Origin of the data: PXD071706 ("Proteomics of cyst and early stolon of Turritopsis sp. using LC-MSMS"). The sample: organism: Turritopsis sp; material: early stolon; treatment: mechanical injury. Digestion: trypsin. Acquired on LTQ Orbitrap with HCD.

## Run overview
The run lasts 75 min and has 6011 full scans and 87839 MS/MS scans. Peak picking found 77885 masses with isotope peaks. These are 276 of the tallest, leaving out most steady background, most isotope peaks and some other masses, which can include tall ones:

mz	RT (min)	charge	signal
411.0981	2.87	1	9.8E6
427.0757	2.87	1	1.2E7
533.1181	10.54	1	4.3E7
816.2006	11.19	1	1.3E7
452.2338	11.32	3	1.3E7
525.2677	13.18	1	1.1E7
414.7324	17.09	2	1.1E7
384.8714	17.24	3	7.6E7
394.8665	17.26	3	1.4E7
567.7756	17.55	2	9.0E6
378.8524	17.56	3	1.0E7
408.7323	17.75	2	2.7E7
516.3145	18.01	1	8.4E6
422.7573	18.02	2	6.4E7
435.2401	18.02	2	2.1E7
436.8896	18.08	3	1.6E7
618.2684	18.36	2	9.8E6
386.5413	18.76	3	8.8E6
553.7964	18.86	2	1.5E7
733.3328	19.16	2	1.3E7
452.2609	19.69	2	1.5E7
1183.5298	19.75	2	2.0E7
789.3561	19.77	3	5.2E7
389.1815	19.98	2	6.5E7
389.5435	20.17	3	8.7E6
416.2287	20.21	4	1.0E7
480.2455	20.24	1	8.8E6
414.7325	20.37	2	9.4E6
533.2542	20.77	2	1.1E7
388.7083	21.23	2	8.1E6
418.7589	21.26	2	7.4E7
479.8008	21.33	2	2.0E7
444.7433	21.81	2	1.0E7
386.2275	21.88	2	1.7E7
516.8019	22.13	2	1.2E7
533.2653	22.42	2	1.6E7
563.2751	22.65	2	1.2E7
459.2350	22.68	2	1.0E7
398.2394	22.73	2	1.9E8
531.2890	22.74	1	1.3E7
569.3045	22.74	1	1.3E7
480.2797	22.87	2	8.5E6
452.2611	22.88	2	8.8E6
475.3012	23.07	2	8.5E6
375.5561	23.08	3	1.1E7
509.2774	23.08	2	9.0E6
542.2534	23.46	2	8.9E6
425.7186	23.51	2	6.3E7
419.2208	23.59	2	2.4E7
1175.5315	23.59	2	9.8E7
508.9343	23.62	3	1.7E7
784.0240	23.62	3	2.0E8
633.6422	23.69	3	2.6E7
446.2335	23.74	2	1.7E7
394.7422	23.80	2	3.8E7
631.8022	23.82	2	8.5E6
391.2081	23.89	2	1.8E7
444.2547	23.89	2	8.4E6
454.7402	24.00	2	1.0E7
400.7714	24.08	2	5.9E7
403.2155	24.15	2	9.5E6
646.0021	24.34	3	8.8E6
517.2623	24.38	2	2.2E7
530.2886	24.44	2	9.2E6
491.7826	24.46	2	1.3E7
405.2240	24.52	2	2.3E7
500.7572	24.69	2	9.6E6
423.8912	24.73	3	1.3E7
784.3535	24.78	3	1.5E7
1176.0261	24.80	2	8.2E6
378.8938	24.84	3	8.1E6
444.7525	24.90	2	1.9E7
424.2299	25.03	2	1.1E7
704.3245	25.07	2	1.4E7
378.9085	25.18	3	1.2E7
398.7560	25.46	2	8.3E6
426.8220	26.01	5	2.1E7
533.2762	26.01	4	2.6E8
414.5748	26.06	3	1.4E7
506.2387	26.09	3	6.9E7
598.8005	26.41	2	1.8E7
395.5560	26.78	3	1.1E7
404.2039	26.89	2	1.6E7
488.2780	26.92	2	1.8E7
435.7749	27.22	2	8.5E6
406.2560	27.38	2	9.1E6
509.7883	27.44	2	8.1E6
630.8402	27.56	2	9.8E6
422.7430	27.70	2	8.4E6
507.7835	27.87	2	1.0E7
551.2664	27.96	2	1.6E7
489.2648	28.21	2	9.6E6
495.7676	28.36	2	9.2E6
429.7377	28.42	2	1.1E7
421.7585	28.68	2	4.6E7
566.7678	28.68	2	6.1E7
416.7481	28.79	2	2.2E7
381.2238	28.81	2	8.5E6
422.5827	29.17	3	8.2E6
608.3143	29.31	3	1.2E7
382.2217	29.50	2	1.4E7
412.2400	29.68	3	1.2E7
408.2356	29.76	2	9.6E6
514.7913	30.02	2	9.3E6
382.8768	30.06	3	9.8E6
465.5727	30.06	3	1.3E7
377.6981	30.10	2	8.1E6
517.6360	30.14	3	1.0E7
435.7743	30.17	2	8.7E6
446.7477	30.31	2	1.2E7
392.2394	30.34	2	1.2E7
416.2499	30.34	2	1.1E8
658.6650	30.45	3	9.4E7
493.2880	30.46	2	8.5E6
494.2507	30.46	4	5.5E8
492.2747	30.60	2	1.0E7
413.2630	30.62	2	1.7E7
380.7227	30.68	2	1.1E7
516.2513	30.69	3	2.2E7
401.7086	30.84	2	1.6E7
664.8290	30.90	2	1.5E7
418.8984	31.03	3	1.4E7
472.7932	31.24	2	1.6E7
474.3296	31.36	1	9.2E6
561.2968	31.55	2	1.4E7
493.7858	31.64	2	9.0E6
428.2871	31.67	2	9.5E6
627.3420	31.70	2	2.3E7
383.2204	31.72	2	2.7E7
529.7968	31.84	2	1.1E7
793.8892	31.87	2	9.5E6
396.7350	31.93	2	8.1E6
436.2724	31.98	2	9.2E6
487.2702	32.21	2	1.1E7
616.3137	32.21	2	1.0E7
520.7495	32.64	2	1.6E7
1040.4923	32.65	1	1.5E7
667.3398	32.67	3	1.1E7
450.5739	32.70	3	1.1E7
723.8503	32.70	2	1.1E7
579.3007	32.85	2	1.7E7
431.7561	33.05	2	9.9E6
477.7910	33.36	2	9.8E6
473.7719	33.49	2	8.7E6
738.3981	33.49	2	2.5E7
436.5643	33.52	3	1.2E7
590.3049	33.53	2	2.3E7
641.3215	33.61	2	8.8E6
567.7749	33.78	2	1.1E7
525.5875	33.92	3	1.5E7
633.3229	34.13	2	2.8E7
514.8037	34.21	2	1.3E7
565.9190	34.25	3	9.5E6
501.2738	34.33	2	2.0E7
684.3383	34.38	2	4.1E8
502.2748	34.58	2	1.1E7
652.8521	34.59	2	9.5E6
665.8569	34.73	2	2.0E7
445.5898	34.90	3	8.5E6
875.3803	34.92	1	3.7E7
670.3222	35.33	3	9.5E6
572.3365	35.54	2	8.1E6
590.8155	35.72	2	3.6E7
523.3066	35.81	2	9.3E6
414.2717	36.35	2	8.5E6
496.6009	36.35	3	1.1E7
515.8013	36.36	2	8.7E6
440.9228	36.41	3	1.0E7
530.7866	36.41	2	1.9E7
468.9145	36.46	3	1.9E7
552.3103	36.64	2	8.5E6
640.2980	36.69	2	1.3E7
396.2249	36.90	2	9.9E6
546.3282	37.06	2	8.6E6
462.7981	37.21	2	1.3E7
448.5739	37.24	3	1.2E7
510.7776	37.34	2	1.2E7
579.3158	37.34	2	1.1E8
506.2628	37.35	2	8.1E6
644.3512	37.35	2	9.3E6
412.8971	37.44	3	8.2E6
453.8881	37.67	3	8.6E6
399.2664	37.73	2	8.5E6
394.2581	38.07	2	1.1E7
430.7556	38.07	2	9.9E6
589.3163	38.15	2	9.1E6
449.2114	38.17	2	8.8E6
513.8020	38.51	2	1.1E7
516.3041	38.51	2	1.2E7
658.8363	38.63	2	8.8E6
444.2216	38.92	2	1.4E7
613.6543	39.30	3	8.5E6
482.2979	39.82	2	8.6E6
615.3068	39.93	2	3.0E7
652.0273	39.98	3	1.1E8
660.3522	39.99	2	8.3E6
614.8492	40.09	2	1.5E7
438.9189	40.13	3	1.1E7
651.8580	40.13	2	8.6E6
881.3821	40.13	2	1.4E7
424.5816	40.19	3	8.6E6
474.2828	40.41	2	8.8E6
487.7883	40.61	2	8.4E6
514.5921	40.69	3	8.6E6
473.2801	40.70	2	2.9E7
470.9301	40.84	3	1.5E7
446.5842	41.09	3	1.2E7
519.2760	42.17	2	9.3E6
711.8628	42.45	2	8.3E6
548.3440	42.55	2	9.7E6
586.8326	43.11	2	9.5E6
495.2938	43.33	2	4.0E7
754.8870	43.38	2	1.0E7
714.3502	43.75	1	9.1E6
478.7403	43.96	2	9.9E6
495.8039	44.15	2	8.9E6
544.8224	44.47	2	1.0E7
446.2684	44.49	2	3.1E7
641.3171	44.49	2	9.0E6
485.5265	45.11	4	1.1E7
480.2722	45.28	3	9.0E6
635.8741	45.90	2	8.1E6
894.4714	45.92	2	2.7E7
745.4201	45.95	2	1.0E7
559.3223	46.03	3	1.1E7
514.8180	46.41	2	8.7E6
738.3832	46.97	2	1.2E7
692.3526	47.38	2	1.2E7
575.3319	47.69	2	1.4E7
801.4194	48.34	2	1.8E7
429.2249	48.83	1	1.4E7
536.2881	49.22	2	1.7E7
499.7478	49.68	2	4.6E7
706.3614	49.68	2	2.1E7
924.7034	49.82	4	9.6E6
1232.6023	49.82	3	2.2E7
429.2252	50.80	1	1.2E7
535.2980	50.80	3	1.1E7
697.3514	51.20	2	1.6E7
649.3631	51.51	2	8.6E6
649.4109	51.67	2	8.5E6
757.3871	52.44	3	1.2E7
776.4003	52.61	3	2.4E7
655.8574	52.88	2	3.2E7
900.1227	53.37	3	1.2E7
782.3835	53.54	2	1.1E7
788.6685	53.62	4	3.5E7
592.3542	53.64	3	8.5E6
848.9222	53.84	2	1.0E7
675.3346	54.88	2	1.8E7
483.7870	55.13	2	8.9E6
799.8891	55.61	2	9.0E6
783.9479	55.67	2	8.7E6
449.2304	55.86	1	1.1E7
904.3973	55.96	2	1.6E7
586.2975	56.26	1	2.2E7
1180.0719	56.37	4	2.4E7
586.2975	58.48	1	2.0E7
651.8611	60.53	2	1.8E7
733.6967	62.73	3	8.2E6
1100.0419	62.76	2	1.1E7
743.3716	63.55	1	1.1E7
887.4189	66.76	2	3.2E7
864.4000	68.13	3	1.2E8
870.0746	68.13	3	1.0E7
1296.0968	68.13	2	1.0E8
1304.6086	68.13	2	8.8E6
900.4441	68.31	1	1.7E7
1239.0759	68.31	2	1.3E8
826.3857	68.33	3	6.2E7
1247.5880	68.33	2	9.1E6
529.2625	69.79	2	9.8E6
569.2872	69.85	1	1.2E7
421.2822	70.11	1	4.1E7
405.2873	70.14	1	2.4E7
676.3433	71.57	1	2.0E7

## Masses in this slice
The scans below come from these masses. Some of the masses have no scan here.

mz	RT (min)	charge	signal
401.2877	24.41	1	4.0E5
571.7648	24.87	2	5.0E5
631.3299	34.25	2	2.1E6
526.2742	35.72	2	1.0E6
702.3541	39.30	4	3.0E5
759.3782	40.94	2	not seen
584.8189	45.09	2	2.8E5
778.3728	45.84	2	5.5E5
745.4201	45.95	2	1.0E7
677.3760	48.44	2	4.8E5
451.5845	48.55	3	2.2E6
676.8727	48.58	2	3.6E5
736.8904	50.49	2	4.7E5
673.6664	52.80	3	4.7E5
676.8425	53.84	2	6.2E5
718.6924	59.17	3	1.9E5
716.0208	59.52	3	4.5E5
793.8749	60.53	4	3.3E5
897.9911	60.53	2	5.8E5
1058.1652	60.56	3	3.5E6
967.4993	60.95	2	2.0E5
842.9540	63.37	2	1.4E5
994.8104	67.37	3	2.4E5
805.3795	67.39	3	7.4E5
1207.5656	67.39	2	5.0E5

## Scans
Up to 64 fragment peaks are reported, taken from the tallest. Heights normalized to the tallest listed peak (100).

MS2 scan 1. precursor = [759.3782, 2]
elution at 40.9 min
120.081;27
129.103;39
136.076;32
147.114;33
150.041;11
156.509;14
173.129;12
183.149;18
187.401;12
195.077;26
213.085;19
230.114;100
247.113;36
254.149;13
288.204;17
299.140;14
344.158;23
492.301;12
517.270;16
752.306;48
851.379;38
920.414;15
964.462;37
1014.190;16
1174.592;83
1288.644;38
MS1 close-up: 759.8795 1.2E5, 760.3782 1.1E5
Best candidate: TQNPIIVSC[+57.0215]GWDK (0.99)
Assignments:
147.114: y1
752.306: y6
851.379: y7
964.462: y8
1174.592: y10
1288.644: y11
230.114: b2
344.158: b3
129.103: y1-H2O
213.085: b2-NH3

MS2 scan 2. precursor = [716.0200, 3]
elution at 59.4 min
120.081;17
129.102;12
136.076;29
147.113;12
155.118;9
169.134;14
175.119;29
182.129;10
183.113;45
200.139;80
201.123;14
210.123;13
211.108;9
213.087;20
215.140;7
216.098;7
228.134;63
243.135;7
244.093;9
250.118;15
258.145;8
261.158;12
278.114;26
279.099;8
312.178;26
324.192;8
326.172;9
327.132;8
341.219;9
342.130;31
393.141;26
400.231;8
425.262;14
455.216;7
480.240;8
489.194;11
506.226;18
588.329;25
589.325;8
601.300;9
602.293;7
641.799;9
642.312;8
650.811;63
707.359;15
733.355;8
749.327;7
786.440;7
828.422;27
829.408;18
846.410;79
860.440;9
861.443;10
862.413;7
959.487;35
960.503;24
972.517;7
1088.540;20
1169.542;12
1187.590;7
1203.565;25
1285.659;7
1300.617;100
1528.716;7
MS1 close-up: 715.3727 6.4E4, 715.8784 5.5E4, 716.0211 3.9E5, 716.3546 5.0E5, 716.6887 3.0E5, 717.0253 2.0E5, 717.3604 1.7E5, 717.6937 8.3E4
Best candidate: QVINYDLPDEIEEYIHR (0.99)
Assignments:
175.119: y1
312.178: y2
425.262: y3
588.329: y4
846.410: y6
959.487: y7
1088.540: y8
1203.565: y9
602.293: y9++
650.811: y10++
707.359: y11++
1528.716: y12
228.134: b2
341.219: b3
733.355: b6
641.799: y10-H2O++
210.123: b2-H2O
211.108: b2-NH3
324.192: b3-NH3
601.300: b5-NH3
828.422: b7-H2O
829.408: b7-NH3
1169.542: b10-H2O
200.139: a2
213.087: int(PD)
215.140: int(EI-CO)
243.135: int(EI)
250.118: int(NY-CO)
278.114: int(NY)
279.099: int(YD)
326.172: int(DLP)
342.130: int(PDE)
393.141: int(NYD)
455.216: int(LPDE)
506.226: int(INYD)
136.076: immonium Y

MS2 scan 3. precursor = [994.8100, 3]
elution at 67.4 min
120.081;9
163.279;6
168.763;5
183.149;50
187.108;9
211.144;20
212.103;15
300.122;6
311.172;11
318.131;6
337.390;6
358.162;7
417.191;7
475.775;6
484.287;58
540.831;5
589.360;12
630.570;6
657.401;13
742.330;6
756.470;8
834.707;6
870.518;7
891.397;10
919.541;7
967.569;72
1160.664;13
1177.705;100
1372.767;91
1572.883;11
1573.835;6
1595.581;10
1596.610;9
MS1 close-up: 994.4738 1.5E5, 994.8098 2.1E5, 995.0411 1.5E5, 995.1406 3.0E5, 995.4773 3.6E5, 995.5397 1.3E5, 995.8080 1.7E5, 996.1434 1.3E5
Best candidate: TMLEDLGMDDDDDEPIPLPNVNAAILR (0.90)
Assignments:
657.401: y6
756.470: y7
870.518: y8
967.569: y9
484.287: y9++
540.831: y10++
1177.705: y11
589.360: y11++
891.397: b8
1595.581: b14
475.775: y9-NH3++
183.149: int(PI-CO)
211.144: int(PI)
212.103: int(PN)
311.172: int(PNV)
358.162: int(LED)

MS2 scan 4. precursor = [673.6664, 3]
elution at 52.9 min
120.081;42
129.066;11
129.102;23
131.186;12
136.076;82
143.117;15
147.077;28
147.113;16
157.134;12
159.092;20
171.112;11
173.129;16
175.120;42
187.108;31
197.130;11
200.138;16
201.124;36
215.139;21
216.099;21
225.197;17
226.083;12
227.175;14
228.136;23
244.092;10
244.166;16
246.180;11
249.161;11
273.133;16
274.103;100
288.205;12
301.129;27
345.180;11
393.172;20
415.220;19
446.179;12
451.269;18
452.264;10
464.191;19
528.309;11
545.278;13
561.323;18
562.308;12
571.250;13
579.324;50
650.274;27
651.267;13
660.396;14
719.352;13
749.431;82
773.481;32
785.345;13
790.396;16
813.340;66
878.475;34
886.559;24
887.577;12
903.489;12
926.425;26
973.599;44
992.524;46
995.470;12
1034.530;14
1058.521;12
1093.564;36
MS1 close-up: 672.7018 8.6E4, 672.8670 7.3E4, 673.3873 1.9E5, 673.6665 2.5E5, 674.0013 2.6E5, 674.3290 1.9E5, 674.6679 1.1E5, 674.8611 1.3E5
Best candidate: HYYWYLTNEGIQYLR (0.99)
Assignments:
175.120: y1
288.205: y2
451.269: y3
579.324: y4
749.431: y6
878.475: y7
992.524: y8
1093.564: y9
301.129: b2
464.191: b3
650.274: b4
813.340: b5
926.425: b6
571.250: b8++
562.308: y4-NH3
446.179: b3-H2O
273.133: a2
785.345: a5
143.117: int(GI-CO)
171.112: int(GI)
197.130: int(LT-H2O)
215.139: int(LT)
216.099: int(TN)
226.083: int(NE-H2O)
244.092: int(NE)
136.076: immonium Y
159.092: immonium W

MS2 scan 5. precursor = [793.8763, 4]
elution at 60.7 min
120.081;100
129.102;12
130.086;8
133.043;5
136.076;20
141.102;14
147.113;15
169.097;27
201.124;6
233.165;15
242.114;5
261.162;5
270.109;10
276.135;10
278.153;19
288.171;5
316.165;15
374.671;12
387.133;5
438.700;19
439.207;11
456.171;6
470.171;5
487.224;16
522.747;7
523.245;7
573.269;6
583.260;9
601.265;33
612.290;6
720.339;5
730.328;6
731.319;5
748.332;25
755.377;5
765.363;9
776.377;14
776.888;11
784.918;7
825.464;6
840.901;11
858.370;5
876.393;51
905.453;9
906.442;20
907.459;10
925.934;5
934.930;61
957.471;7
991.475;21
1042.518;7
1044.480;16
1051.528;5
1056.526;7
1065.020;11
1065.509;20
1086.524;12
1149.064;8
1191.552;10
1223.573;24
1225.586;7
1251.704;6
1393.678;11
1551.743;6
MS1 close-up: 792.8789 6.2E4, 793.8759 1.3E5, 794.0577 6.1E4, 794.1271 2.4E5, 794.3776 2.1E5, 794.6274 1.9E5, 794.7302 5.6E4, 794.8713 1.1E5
Best candidate: C[+57.0215]PEVLFQPSFVGM[+15.9949]EAAGIHETTYNSIMK (0.90)
Assignments:
147.113: y1
278.153: y2
755.377: y6
957.471: y8
1086.524: y9
1223.573: y10
612.290: y10++
1393.678: y12
934.930: y17++
387.133: b3
129.102: y1-H2O
130.086: y1-NH3
133.043: a1
120.081: immonium F
136.076: immonium Y

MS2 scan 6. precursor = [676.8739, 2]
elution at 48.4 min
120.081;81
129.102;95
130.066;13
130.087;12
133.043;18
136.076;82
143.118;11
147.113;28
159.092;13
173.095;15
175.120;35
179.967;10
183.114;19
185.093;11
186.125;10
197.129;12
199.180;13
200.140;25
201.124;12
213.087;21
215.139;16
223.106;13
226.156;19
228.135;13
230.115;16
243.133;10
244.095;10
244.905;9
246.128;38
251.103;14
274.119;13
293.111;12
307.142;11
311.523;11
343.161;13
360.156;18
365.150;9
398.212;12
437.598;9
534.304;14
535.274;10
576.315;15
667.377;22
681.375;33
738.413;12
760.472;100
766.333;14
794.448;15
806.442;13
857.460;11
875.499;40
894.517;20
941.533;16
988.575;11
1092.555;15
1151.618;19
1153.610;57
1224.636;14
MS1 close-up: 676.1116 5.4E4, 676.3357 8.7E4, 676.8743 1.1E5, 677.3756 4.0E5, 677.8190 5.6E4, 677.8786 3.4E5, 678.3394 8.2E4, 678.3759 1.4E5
Best candidate: KAPDFLFYVPR (0.99)
Assignments:
175.120: y1
534.304: y4
681.375: y5
794.448: y6
941.533: y7
1153.610: y9
1224.636: y10
200.140: b2
183.114: b2-NH3
360.156: int(PDF)
120.081: immonium F
136.076: immonium Y

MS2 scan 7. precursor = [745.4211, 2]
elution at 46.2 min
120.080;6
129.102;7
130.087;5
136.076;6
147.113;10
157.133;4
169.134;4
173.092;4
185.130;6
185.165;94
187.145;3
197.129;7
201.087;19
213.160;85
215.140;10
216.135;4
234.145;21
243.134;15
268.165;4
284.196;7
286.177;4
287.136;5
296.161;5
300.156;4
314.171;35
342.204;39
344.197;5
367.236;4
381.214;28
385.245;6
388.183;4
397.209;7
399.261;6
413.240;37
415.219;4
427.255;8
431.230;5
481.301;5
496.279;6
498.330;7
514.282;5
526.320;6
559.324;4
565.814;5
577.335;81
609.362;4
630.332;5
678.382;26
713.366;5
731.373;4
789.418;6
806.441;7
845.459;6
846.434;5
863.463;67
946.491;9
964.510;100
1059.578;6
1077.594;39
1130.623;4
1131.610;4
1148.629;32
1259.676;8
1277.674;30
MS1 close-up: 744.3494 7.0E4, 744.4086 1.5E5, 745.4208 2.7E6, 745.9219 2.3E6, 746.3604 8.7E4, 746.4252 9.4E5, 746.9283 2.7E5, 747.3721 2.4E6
Best candidate: VLEALTGQTPVFSK (0.99)
Assignments:
147.113: y1
234.145: y2
381.214: y3
577.335: y5
678.382: y6
806.441: y7
863.463: y8
964.510: y9
1077.594: y10
1148.629: y11
1277.674: y12
213.160: b2
342.204: b3
413.240: b4
526.320: b5
129.102: y1-H2O
130.087: y1-NH3
216.135: y2-H2O
559.324: y5-H2O
789.418: y7-NH3
845.459: y8-H2O
846.434: y8-NH3
946.491: y9-H2O
1059.578: y10-H2O
1130.623: y11-H2O
1131.610: y11-NH3
565.814: y11-H2O++
630.332: y12-H2O++
609.362: b6-H2O
185.165: a2
385.245: a4
498.330: a5
157.133: int(AL-CO)
169.134: int(PV-CO)
173.092: int(EA-CO)
185.130: int(AL)
187.145: int(LT-CO)
197.129: int(PV)
201.087: int(EA)
215.140: int(LT)
243.134: int(LE)
268.165: int(ALT-H2O)
286.177: int(ALT)
287.136: int(TGQ)
296.161: int(LEA-H2O)
314.171: int(LEA)
344.197: int(PVF)
388.183: int(TGQT)
415.219: int(EALT)
427.255: int(LEAL)
431.230: int(PVFS)
120.080: immonium F

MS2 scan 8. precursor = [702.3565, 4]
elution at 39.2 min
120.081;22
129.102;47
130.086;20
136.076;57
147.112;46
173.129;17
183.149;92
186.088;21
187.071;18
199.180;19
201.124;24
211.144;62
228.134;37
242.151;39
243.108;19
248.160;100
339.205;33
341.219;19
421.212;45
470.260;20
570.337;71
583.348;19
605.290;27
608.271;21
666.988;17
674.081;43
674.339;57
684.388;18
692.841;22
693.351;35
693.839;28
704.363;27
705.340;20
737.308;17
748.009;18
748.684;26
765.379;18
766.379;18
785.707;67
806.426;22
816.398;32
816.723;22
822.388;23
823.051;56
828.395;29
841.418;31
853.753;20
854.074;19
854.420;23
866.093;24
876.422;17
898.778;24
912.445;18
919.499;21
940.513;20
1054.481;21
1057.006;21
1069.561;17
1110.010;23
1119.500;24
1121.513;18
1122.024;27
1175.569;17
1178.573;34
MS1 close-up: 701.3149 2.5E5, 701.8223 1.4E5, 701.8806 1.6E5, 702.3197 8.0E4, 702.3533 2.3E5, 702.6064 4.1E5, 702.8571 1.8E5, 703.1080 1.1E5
Best candidate: LPLQIEDASRPENDDSLAHVNQDTK isolated at M+1 (0.80); or LPLQIEDASRPEN[+0.9840]DDSLAHVNQDTK (0.10)
The extra dalton could be deamidation or an isotope peak.
Assignments for the leading candidate:
147.112: y1
248.160: y2
605.290: y5
704.363: y6
841.418: y7
421.212: y7++
912.445: y8
211.144: b2
129.102: y1-H2O
130.086: y1-NH3
183.149: a2
339.205: int(PLQ)

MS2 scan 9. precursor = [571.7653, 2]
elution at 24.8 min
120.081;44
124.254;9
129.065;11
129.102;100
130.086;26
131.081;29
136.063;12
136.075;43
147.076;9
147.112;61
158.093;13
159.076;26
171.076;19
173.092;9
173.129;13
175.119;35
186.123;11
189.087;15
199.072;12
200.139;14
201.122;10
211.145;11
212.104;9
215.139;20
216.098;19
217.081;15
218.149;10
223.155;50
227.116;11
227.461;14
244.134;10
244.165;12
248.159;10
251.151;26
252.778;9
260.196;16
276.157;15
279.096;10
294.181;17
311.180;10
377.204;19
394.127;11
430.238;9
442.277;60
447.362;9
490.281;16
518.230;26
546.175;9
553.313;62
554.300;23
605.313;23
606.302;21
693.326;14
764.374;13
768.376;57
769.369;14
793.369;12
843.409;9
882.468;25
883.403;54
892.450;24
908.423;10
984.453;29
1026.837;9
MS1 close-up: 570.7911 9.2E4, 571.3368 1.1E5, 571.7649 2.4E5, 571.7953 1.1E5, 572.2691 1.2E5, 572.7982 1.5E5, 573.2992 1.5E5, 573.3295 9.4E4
Best candidate: ASTDYDLTEK (0.99)
Assignments:
147.112: y1
276.157: y2
377.204: y3
605.313: y5
768.376: y6
883.403: y7
984.453: y8
159.076: b2
129.102: y1-H2O
130.086: y1-NH3
131.081: a2
394.127: int(DYD)
136.075: immonium Y

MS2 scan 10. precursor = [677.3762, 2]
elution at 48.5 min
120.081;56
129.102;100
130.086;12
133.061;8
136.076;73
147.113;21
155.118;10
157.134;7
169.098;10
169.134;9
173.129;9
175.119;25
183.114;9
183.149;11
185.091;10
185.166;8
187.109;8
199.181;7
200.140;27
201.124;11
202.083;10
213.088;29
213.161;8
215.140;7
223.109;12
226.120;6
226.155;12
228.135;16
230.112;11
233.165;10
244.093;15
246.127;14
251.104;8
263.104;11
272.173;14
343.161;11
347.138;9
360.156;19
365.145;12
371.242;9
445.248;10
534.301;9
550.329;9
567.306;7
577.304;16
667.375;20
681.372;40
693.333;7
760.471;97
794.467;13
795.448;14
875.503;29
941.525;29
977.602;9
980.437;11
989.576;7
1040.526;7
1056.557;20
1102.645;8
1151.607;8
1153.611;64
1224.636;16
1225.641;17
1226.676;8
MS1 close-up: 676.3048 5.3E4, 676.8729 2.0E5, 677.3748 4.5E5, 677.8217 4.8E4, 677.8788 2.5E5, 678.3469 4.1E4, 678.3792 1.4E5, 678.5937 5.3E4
Best candidate: KAPDFLFYVPR isolated at M+1 (0.99)
Assignments:
175.119: y1
272.173: y2
371.242: y3
534.301: y4
681.372: y5
794.467: y6
941.525: y7
1056.557: y8
1153.611: y9
577.304: y9++
1224.636: y10
200.140: b2
183.114: b2-NH3
360.156: int(PDF)
120.081: immonium F
136.076: immonium Y
1225.641: y10 13C

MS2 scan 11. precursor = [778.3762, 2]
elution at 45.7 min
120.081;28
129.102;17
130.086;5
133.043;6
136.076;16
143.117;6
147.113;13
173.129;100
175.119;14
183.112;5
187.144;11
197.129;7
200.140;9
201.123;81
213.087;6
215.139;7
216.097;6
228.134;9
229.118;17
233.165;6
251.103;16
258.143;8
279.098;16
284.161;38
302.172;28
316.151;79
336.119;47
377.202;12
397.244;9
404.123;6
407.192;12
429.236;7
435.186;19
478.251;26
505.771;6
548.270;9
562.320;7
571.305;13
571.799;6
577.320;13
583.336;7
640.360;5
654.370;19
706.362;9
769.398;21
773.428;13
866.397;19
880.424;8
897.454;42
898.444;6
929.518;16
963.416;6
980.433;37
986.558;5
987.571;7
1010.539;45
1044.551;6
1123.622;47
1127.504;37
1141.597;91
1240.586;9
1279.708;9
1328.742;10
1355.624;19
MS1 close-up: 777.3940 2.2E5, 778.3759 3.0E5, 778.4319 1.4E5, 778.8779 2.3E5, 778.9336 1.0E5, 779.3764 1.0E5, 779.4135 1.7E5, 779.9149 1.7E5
Best candidate: none found

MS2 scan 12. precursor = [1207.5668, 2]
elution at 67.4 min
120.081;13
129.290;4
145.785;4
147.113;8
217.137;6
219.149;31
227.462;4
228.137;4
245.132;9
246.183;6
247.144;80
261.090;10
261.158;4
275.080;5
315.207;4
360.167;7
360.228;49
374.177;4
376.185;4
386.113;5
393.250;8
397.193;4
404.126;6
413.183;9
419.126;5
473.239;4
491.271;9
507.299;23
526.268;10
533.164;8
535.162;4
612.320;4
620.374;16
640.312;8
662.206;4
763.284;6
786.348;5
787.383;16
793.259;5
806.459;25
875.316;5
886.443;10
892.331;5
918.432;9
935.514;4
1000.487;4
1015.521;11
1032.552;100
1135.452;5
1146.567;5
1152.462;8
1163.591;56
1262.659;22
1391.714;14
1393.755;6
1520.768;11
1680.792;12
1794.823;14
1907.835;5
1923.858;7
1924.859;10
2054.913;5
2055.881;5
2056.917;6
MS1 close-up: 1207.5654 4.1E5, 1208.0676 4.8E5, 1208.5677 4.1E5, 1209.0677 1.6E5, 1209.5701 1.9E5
Best candidate: VFIMENC[+57.0215]EEVMPEWLNFVK (0.99)
Assignments:
147.113: y1
246.183: y2
393.250: y3
507.299: y4
620.374: y5
806.459: y6
935.514: y7
1032.552: y8
1163.591: y9
1262.659: y10
1391.714: y11
1520.768: y12
1680.792: y13
1794.823: y14
1923.858: y15
2054.913: y16
247.144: b2
360.228: b3
491.271: b4
1152.462: b9
1907.835: b15
1015.521: y8-NH3
1146.567: y9-NH3
1135.452: b9-NH3
219.149: a2
217.137: int(IM-CO)
228.137: int(LN)
245.132: int(IM)
261.090: int(ME)
261.158: int(FI)
275.080: int(NC[+57.0215])
374.177: int(IME)
386.113: int(ENC[+57.0215]-H2O)
404.126: int(ENC[+57.0215])
413.183: int(PEW)
419.126: int(C[+57.0215]EE)
526.268: int(PEWL)
533.164: int(ENC[+57.0215]E)
535.162: int(MENC[+57.0215])
640.312: int(PEWLN)
787.383: int(PEWLNF)
120.081: immonium F
1924.859: y15 13C

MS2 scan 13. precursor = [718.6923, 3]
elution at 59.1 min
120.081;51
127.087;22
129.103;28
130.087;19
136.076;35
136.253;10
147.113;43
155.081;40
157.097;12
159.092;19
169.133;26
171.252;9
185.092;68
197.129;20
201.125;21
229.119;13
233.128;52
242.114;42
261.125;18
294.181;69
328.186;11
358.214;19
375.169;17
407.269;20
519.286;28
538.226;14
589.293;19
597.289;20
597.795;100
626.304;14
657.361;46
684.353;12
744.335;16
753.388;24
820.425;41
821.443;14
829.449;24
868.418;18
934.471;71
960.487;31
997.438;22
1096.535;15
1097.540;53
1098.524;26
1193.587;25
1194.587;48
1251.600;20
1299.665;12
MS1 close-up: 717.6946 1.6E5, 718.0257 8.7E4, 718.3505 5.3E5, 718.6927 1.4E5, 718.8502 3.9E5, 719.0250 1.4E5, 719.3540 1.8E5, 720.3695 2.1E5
Best candidate: DLDKPFLMPVEDSFSISGR isolated at M+1 (0.90)
Assignments:
519.286: y5
753.388: y7
868.418: y8
1096.535: y10
1193.587: y11
597.289: y11++
229.119: b2
829.449: b7
960.487: b8
201.125: a2
120.081: immonium F
597.795: y11++ 13C
1097.540: y10 13C
1194.587: y11 13C

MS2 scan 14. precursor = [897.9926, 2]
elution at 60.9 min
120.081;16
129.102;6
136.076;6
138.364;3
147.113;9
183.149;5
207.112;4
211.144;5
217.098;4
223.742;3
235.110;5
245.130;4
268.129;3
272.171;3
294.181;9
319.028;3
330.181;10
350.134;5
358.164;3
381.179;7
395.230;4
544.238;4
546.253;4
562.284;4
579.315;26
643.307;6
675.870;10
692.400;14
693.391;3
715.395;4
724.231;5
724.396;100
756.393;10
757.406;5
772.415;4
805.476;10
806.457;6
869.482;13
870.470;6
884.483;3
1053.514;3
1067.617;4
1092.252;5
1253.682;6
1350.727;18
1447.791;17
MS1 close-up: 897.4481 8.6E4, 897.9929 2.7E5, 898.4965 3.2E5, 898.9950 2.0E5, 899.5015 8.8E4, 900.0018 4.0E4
Best candidate: FSLPPGEYVILPSTFK (0.99)
Assignments:
147.113: y1
294.181: y2
395.230: y3
579.315: y5
692.400: y6
1067.617: y9
1253.682: y11
1350.727: y12
675.870: y12++
1447.791: y13
724.396: y13++
235.110: b2
129.102: y1-H2O
562.284: y5-NH3
715.395: y13-H2O++
217.098: b2-H2O
330.181: b3-H2O
207.112: a2
183.149: int(LP-CO)
211.144: int(LP)
350.134: int(GEY)
381.179: int(PPGE)
544.238: int(PPGEY)
546.253: int(PGEYV)
643.307: int(PPGEYV)
120.081: immonium F
136.076: immonium Y

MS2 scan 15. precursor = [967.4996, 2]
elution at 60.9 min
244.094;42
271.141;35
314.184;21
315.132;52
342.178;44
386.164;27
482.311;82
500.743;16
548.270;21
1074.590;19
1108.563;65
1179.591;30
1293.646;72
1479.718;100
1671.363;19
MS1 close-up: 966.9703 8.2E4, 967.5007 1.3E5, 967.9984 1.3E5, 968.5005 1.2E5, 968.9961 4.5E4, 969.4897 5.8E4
Best candidate: GVNALWNAGGFMYAPPIR (0.90)
Assignments:
482.311: y4
1108.563: y10
1179.591: y11
1293.646: y12
1479.718: y13
271.141: b3
342.178: b4
314.184: a4

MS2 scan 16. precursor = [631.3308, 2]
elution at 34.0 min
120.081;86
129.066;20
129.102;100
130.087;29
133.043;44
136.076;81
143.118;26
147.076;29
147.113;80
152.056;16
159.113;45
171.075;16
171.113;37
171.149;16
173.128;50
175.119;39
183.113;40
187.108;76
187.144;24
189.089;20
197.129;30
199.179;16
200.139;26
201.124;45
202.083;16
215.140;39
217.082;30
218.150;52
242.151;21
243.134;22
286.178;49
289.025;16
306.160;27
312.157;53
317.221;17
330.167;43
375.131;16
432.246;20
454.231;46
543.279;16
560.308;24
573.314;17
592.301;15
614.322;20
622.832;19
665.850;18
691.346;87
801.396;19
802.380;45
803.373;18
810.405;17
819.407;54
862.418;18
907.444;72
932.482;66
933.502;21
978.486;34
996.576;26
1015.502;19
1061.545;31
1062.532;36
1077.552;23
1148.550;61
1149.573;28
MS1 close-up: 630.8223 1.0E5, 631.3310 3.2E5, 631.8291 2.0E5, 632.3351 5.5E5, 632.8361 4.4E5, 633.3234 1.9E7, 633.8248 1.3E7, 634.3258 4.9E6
Best candidate: no reliable match

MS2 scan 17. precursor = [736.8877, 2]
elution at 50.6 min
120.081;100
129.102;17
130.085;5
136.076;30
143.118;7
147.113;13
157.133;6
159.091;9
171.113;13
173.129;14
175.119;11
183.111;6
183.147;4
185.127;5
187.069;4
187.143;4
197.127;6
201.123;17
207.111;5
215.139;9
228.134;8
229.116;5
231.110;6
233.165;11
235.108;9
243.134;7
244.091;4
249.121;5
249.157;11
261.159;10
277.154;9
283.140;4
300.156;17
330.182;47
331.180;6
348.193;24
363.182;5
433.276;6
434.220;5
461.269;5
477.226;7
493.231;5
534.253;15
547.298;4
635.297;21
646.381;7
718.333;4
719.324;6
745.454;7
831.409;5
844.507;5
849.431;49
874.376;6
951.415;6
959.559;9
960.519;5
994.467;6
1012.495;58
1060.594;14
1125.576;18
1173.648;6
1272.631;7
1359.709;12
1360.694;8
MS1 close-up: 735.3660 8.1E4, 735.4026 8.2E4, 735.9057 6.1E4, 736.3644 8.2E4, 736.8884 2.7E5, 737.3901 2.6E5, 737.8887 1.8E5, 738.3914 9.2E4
Best candidate: LSFLYLTTGNTDK (0.99)
Assignments:
147.113: y1
363.182: y3
477.226: y4
534.253: y5
635.297: y6
849.431: y8
1012.495: y9
1125.576: y10
1272.631: y11
201.123: b2
348.193: b3
461.269: b4
129.102: y1-H2O
130.085: y1-NH3
718.333: y7-H2O
719.324: y7-NH3
831.409: y8-H2O
994.467: y9-H2O
183.111: b2-H2O
330.182: b3-H2O
173.129: a2
187.143: int(LT-CO)
197.127: int(LT-H2O)
207.111: int(SF-CO)
215.139: int(LT)
233.165: int(FL-CO)
235.108: int(SF)
249.157: int(LY-CO)
261.159: int(FL)
277.154: int(LY)
120.081: immonium F
136.076: immonium Y

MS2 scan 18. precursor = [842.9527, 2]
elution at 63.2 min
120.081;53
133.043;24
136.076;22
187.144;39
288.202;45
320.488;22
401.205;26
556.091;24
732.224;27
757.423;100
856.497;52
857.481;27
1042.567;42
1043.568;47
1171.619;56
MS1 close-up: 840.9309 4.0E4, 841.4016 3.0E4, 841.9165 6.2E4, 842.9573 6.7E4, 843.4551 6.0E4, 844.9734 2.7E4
Best candidate: TIDALEWVGPSLDLR (0.90)
Assignments:
288.202: y2
757.423: y7
856.497: y8
1042.567: y9
1171.619: y10
401.205: b4
187.144: a2
1043.568: y9 13C

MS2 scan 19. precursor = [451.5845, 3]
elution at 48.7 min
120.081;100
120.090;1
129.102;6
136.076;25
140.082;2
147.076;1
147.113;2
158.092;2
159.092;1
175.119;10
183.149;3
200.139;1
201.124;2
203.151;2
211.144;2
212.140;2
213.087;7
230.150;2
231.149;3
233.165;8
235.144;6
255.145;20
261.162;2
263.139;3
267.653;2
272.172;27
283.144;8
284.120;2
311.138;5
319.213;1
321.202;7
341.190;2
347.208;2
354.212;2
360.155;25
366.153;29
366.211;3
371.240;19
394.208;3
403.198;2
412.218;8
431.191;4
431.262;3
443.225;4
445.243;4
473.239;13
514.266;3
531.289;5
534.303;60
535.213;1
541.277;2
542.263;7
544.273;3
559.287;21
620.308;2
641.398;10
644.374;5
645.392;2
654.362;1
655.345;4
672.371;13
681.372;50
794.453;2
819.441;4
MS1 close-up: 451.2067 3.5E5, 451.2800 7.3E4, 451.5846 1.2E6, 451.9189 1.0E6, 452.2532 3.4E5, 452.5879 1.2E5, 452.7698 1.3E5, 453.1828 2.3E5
The same neutral mass as scan 6, in a different charge state and at about the same time. Recurring here: that scan's b2, y1, y4, y5 and y6.
Best candidate: KAPDFLFYVPR (0.99)
Assignments:
175.119: y1
272.172: y2
371.240: y3
534.303: y4
267.653: y4++
681.372: y5
341.190: y5++
794.453: y6
200.139: b2
412.218: b4
559.287: b5
672.371: b6
819.441: b7
158.092: y1-NH3
255.145: y2-NH3
354.212: y3-NH3
394.208: b4-H2O
541.277: b5-H2O
542.263: b5-NH3
654.362: b6-H2O
655.345: b6-NH3
531.289: a5
644.374: a6
213.087: int(PD)
233.165: int(FL-CO)
235.144: int(YV-CO)
261.162: int(FL)
263.139: int(YV)
283.144: int(FY-CO)
311.138: int(FY)
360.155: int(PDF)
431.191: int(APDF)
473.239: int(PDFL)
620.308: int(PDFLF)
120.081: immonium F
136.076: immonium Y

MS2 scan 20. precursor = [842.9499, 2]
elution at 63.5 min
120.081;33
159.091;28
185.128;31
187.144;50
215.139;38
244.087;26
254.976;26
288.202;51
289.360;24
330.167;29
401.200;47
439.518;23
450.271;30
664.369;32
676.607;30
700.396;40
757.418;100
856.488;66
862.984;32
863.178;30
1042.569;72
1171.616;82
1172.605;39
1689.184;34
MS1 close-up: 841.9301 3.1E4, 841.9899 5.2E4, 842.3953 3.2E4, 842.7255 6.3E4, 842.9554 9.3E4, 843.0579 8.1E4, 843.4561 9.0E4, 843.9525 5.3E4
Same precursor as scan 18 and at about the same time. The peaks in common include that scan's b4, y2, y7, y8, y9 and y10.
Best candidate: TIDALEWVGPSLDLR (0.99)
Assignments:
288.202: y2
700.396: y6
757.418: y7
856.488: y8
1042.569: y9
1171.616: y10
215.139: b2
330.167: b3
401.200: b4
187.144: a2
185.128: int(AL)
159.091: immonium W

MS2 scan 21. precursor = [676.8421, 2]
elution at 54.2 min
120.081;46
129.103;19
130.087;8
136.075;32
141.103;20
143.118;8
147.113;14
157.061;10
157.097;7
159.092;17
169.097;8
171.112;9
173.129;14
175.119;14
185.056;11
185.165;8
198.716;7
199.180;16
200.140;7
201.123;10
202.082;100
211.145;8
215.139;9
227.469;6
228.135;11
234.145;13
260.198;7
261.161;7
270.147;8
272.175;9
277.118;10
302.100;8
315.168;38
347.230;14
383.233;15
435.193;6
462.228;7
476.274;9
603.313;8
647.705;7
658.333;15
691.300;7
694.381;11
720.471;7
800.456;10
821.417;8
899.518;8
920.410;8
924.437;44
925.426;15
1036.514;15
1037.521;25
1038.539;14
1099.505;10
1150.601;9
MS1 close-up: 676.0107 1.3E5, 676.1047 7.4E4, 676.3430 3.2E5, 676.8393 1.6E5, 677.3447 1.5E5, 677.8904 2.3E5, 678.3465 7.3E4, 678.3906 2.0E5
Best candidate: KADIPSDYDSLK isolated at M+1 (0.99)
Assignments:
147.113: y1
260.198: y2
347.230: y3
924.437: y8
1037.521: y9
200.140: b2
315.168: b3
129.103: y1-H2O
130.087: y1-NH3
136.075: immonium Y

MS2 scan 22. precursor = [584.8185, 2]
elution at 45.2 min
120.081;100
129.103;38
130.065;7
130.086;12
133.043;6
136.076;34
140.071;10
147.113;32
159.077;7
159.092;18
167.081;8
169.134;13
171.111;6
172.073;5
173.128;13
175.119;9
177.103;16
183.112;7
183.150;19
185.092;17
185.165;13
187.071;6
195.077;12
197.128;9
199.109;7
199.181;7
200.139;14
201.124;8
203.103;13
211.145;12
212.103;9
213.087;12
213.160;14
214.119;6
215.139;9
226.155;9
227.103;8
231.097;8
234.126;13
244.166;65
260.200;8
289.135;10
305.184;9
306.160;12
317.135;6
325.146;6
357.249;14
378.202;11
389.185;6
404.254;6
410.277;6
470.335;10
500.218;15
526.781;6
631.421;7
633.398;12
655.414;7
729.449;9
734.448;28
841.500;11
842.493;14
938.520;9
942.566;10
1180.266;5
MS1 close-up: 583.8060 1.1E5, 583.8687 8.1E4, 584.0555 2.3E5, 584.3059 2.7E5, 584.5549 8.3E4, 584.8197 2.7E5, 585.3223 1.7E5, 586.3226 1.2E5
Best candidate: ETGFTYILPK (0.99)
Assignments:
147.113: y1
244.166: y2
357.249: y3
470.335: y4
633.398: y5
734.448: y6
231.097: b2
129.103: y1-H2O
130.086: y1-NH3
226.155: y2-H2O
213.087: b2-H2O
203.103: a2
159.077: int(TG)
183.150: int(LP-CO)
211.145: int(LP)
378.202: int(TYI)
120.081: immonium F
136.076: immonium Y

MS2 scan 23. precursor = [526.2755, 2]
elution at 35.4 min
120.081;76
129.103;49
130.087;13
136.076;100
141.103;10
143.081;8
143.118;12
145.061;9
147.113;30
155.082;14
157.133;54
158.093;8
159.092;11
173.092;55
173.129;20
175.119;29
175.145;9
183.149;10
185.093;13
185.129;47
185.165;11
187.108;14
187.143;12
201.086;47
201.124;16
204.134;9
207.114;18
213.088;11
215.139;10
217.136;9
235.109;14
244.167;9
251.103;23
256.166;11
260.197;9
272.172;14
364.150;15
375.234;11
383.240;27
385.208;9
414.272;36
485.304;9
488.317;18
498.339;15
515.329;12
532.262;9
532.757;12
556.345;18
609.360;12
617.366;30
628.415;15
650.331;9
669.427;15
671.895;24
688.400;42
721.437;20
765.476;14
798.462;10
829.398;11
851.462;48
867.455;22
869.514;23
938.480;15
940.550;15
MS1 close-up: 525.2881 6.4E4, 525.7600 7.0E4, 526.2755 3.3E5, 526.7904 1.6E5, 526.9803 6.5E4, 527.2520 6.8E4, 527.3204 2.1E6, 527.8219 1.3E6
Best candidate: AEYAELSLR (0.99)
Assignments:
175.119: y1
375.234: y3
488.317: y4
617.366: y5
688.400: y6
851.462: y7
201.086: b2
364.150: b3
158.093: y1-NH3
173.092: a2
136.076: immonium Y

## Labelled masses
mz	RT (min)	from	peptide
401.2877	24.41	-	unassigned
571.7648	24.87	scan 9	ASTDYDLTEK
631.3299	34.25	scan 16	unassigned
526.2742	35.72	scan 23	AEYAELSLR
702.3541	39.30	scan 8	LPLQIEDASRPENDDSLAHVNQDTK isolated at M+1 (uncertain)
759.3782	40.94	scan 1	TQNPIIVSC[+57.0215]GWDK
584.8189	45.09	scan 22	ETGFTYILPK
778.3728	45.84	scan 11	unassigned
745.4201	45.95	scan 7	VLEALTGQTPVFSK
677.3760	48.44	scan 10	KAPDFLFYVPR isolated at M+1
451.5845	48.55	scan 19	KAPDFLFYVPR
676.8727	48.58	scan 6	KAPDFLFYVPR
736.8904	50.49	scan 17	LSFLYLTTGNTDK
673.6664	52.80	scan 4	HYYWYLTNEGIQYLR
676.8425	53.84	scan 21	KADIPSDYDSLK isolated at M+1
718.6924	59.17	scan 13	DLDKPFLMPVEDSFSISGR isolated at M+1
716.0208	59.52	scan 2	QVINYDLPDEIEEYIHR
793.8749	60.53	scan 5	C[+57.0215]PEVLFQPSFVGM[+15.9949]EAAGIHETTYNSIMK
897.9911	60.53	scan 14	FSLPPGEYVILPSTFK
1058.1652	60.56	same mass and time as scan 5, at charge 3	C[+57.0215]PEVLFQPSFVGM[+15.9949]EAAGIHETTYNSIMK
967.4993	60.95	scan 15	GVNALWNAGGFMYAPPIR
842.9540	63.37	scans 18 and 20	TIDALEWVGPSLDLR
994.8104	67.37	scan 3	TMLEDLGMDDDDDEPIPLPNVNAAILR
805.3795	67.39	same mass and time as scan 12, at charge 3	VFIMENC[+57.0215]EEVMPEWLNFVK
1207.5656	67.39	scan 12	VFIMENC[+57.0215]EEVMPEWLNFVK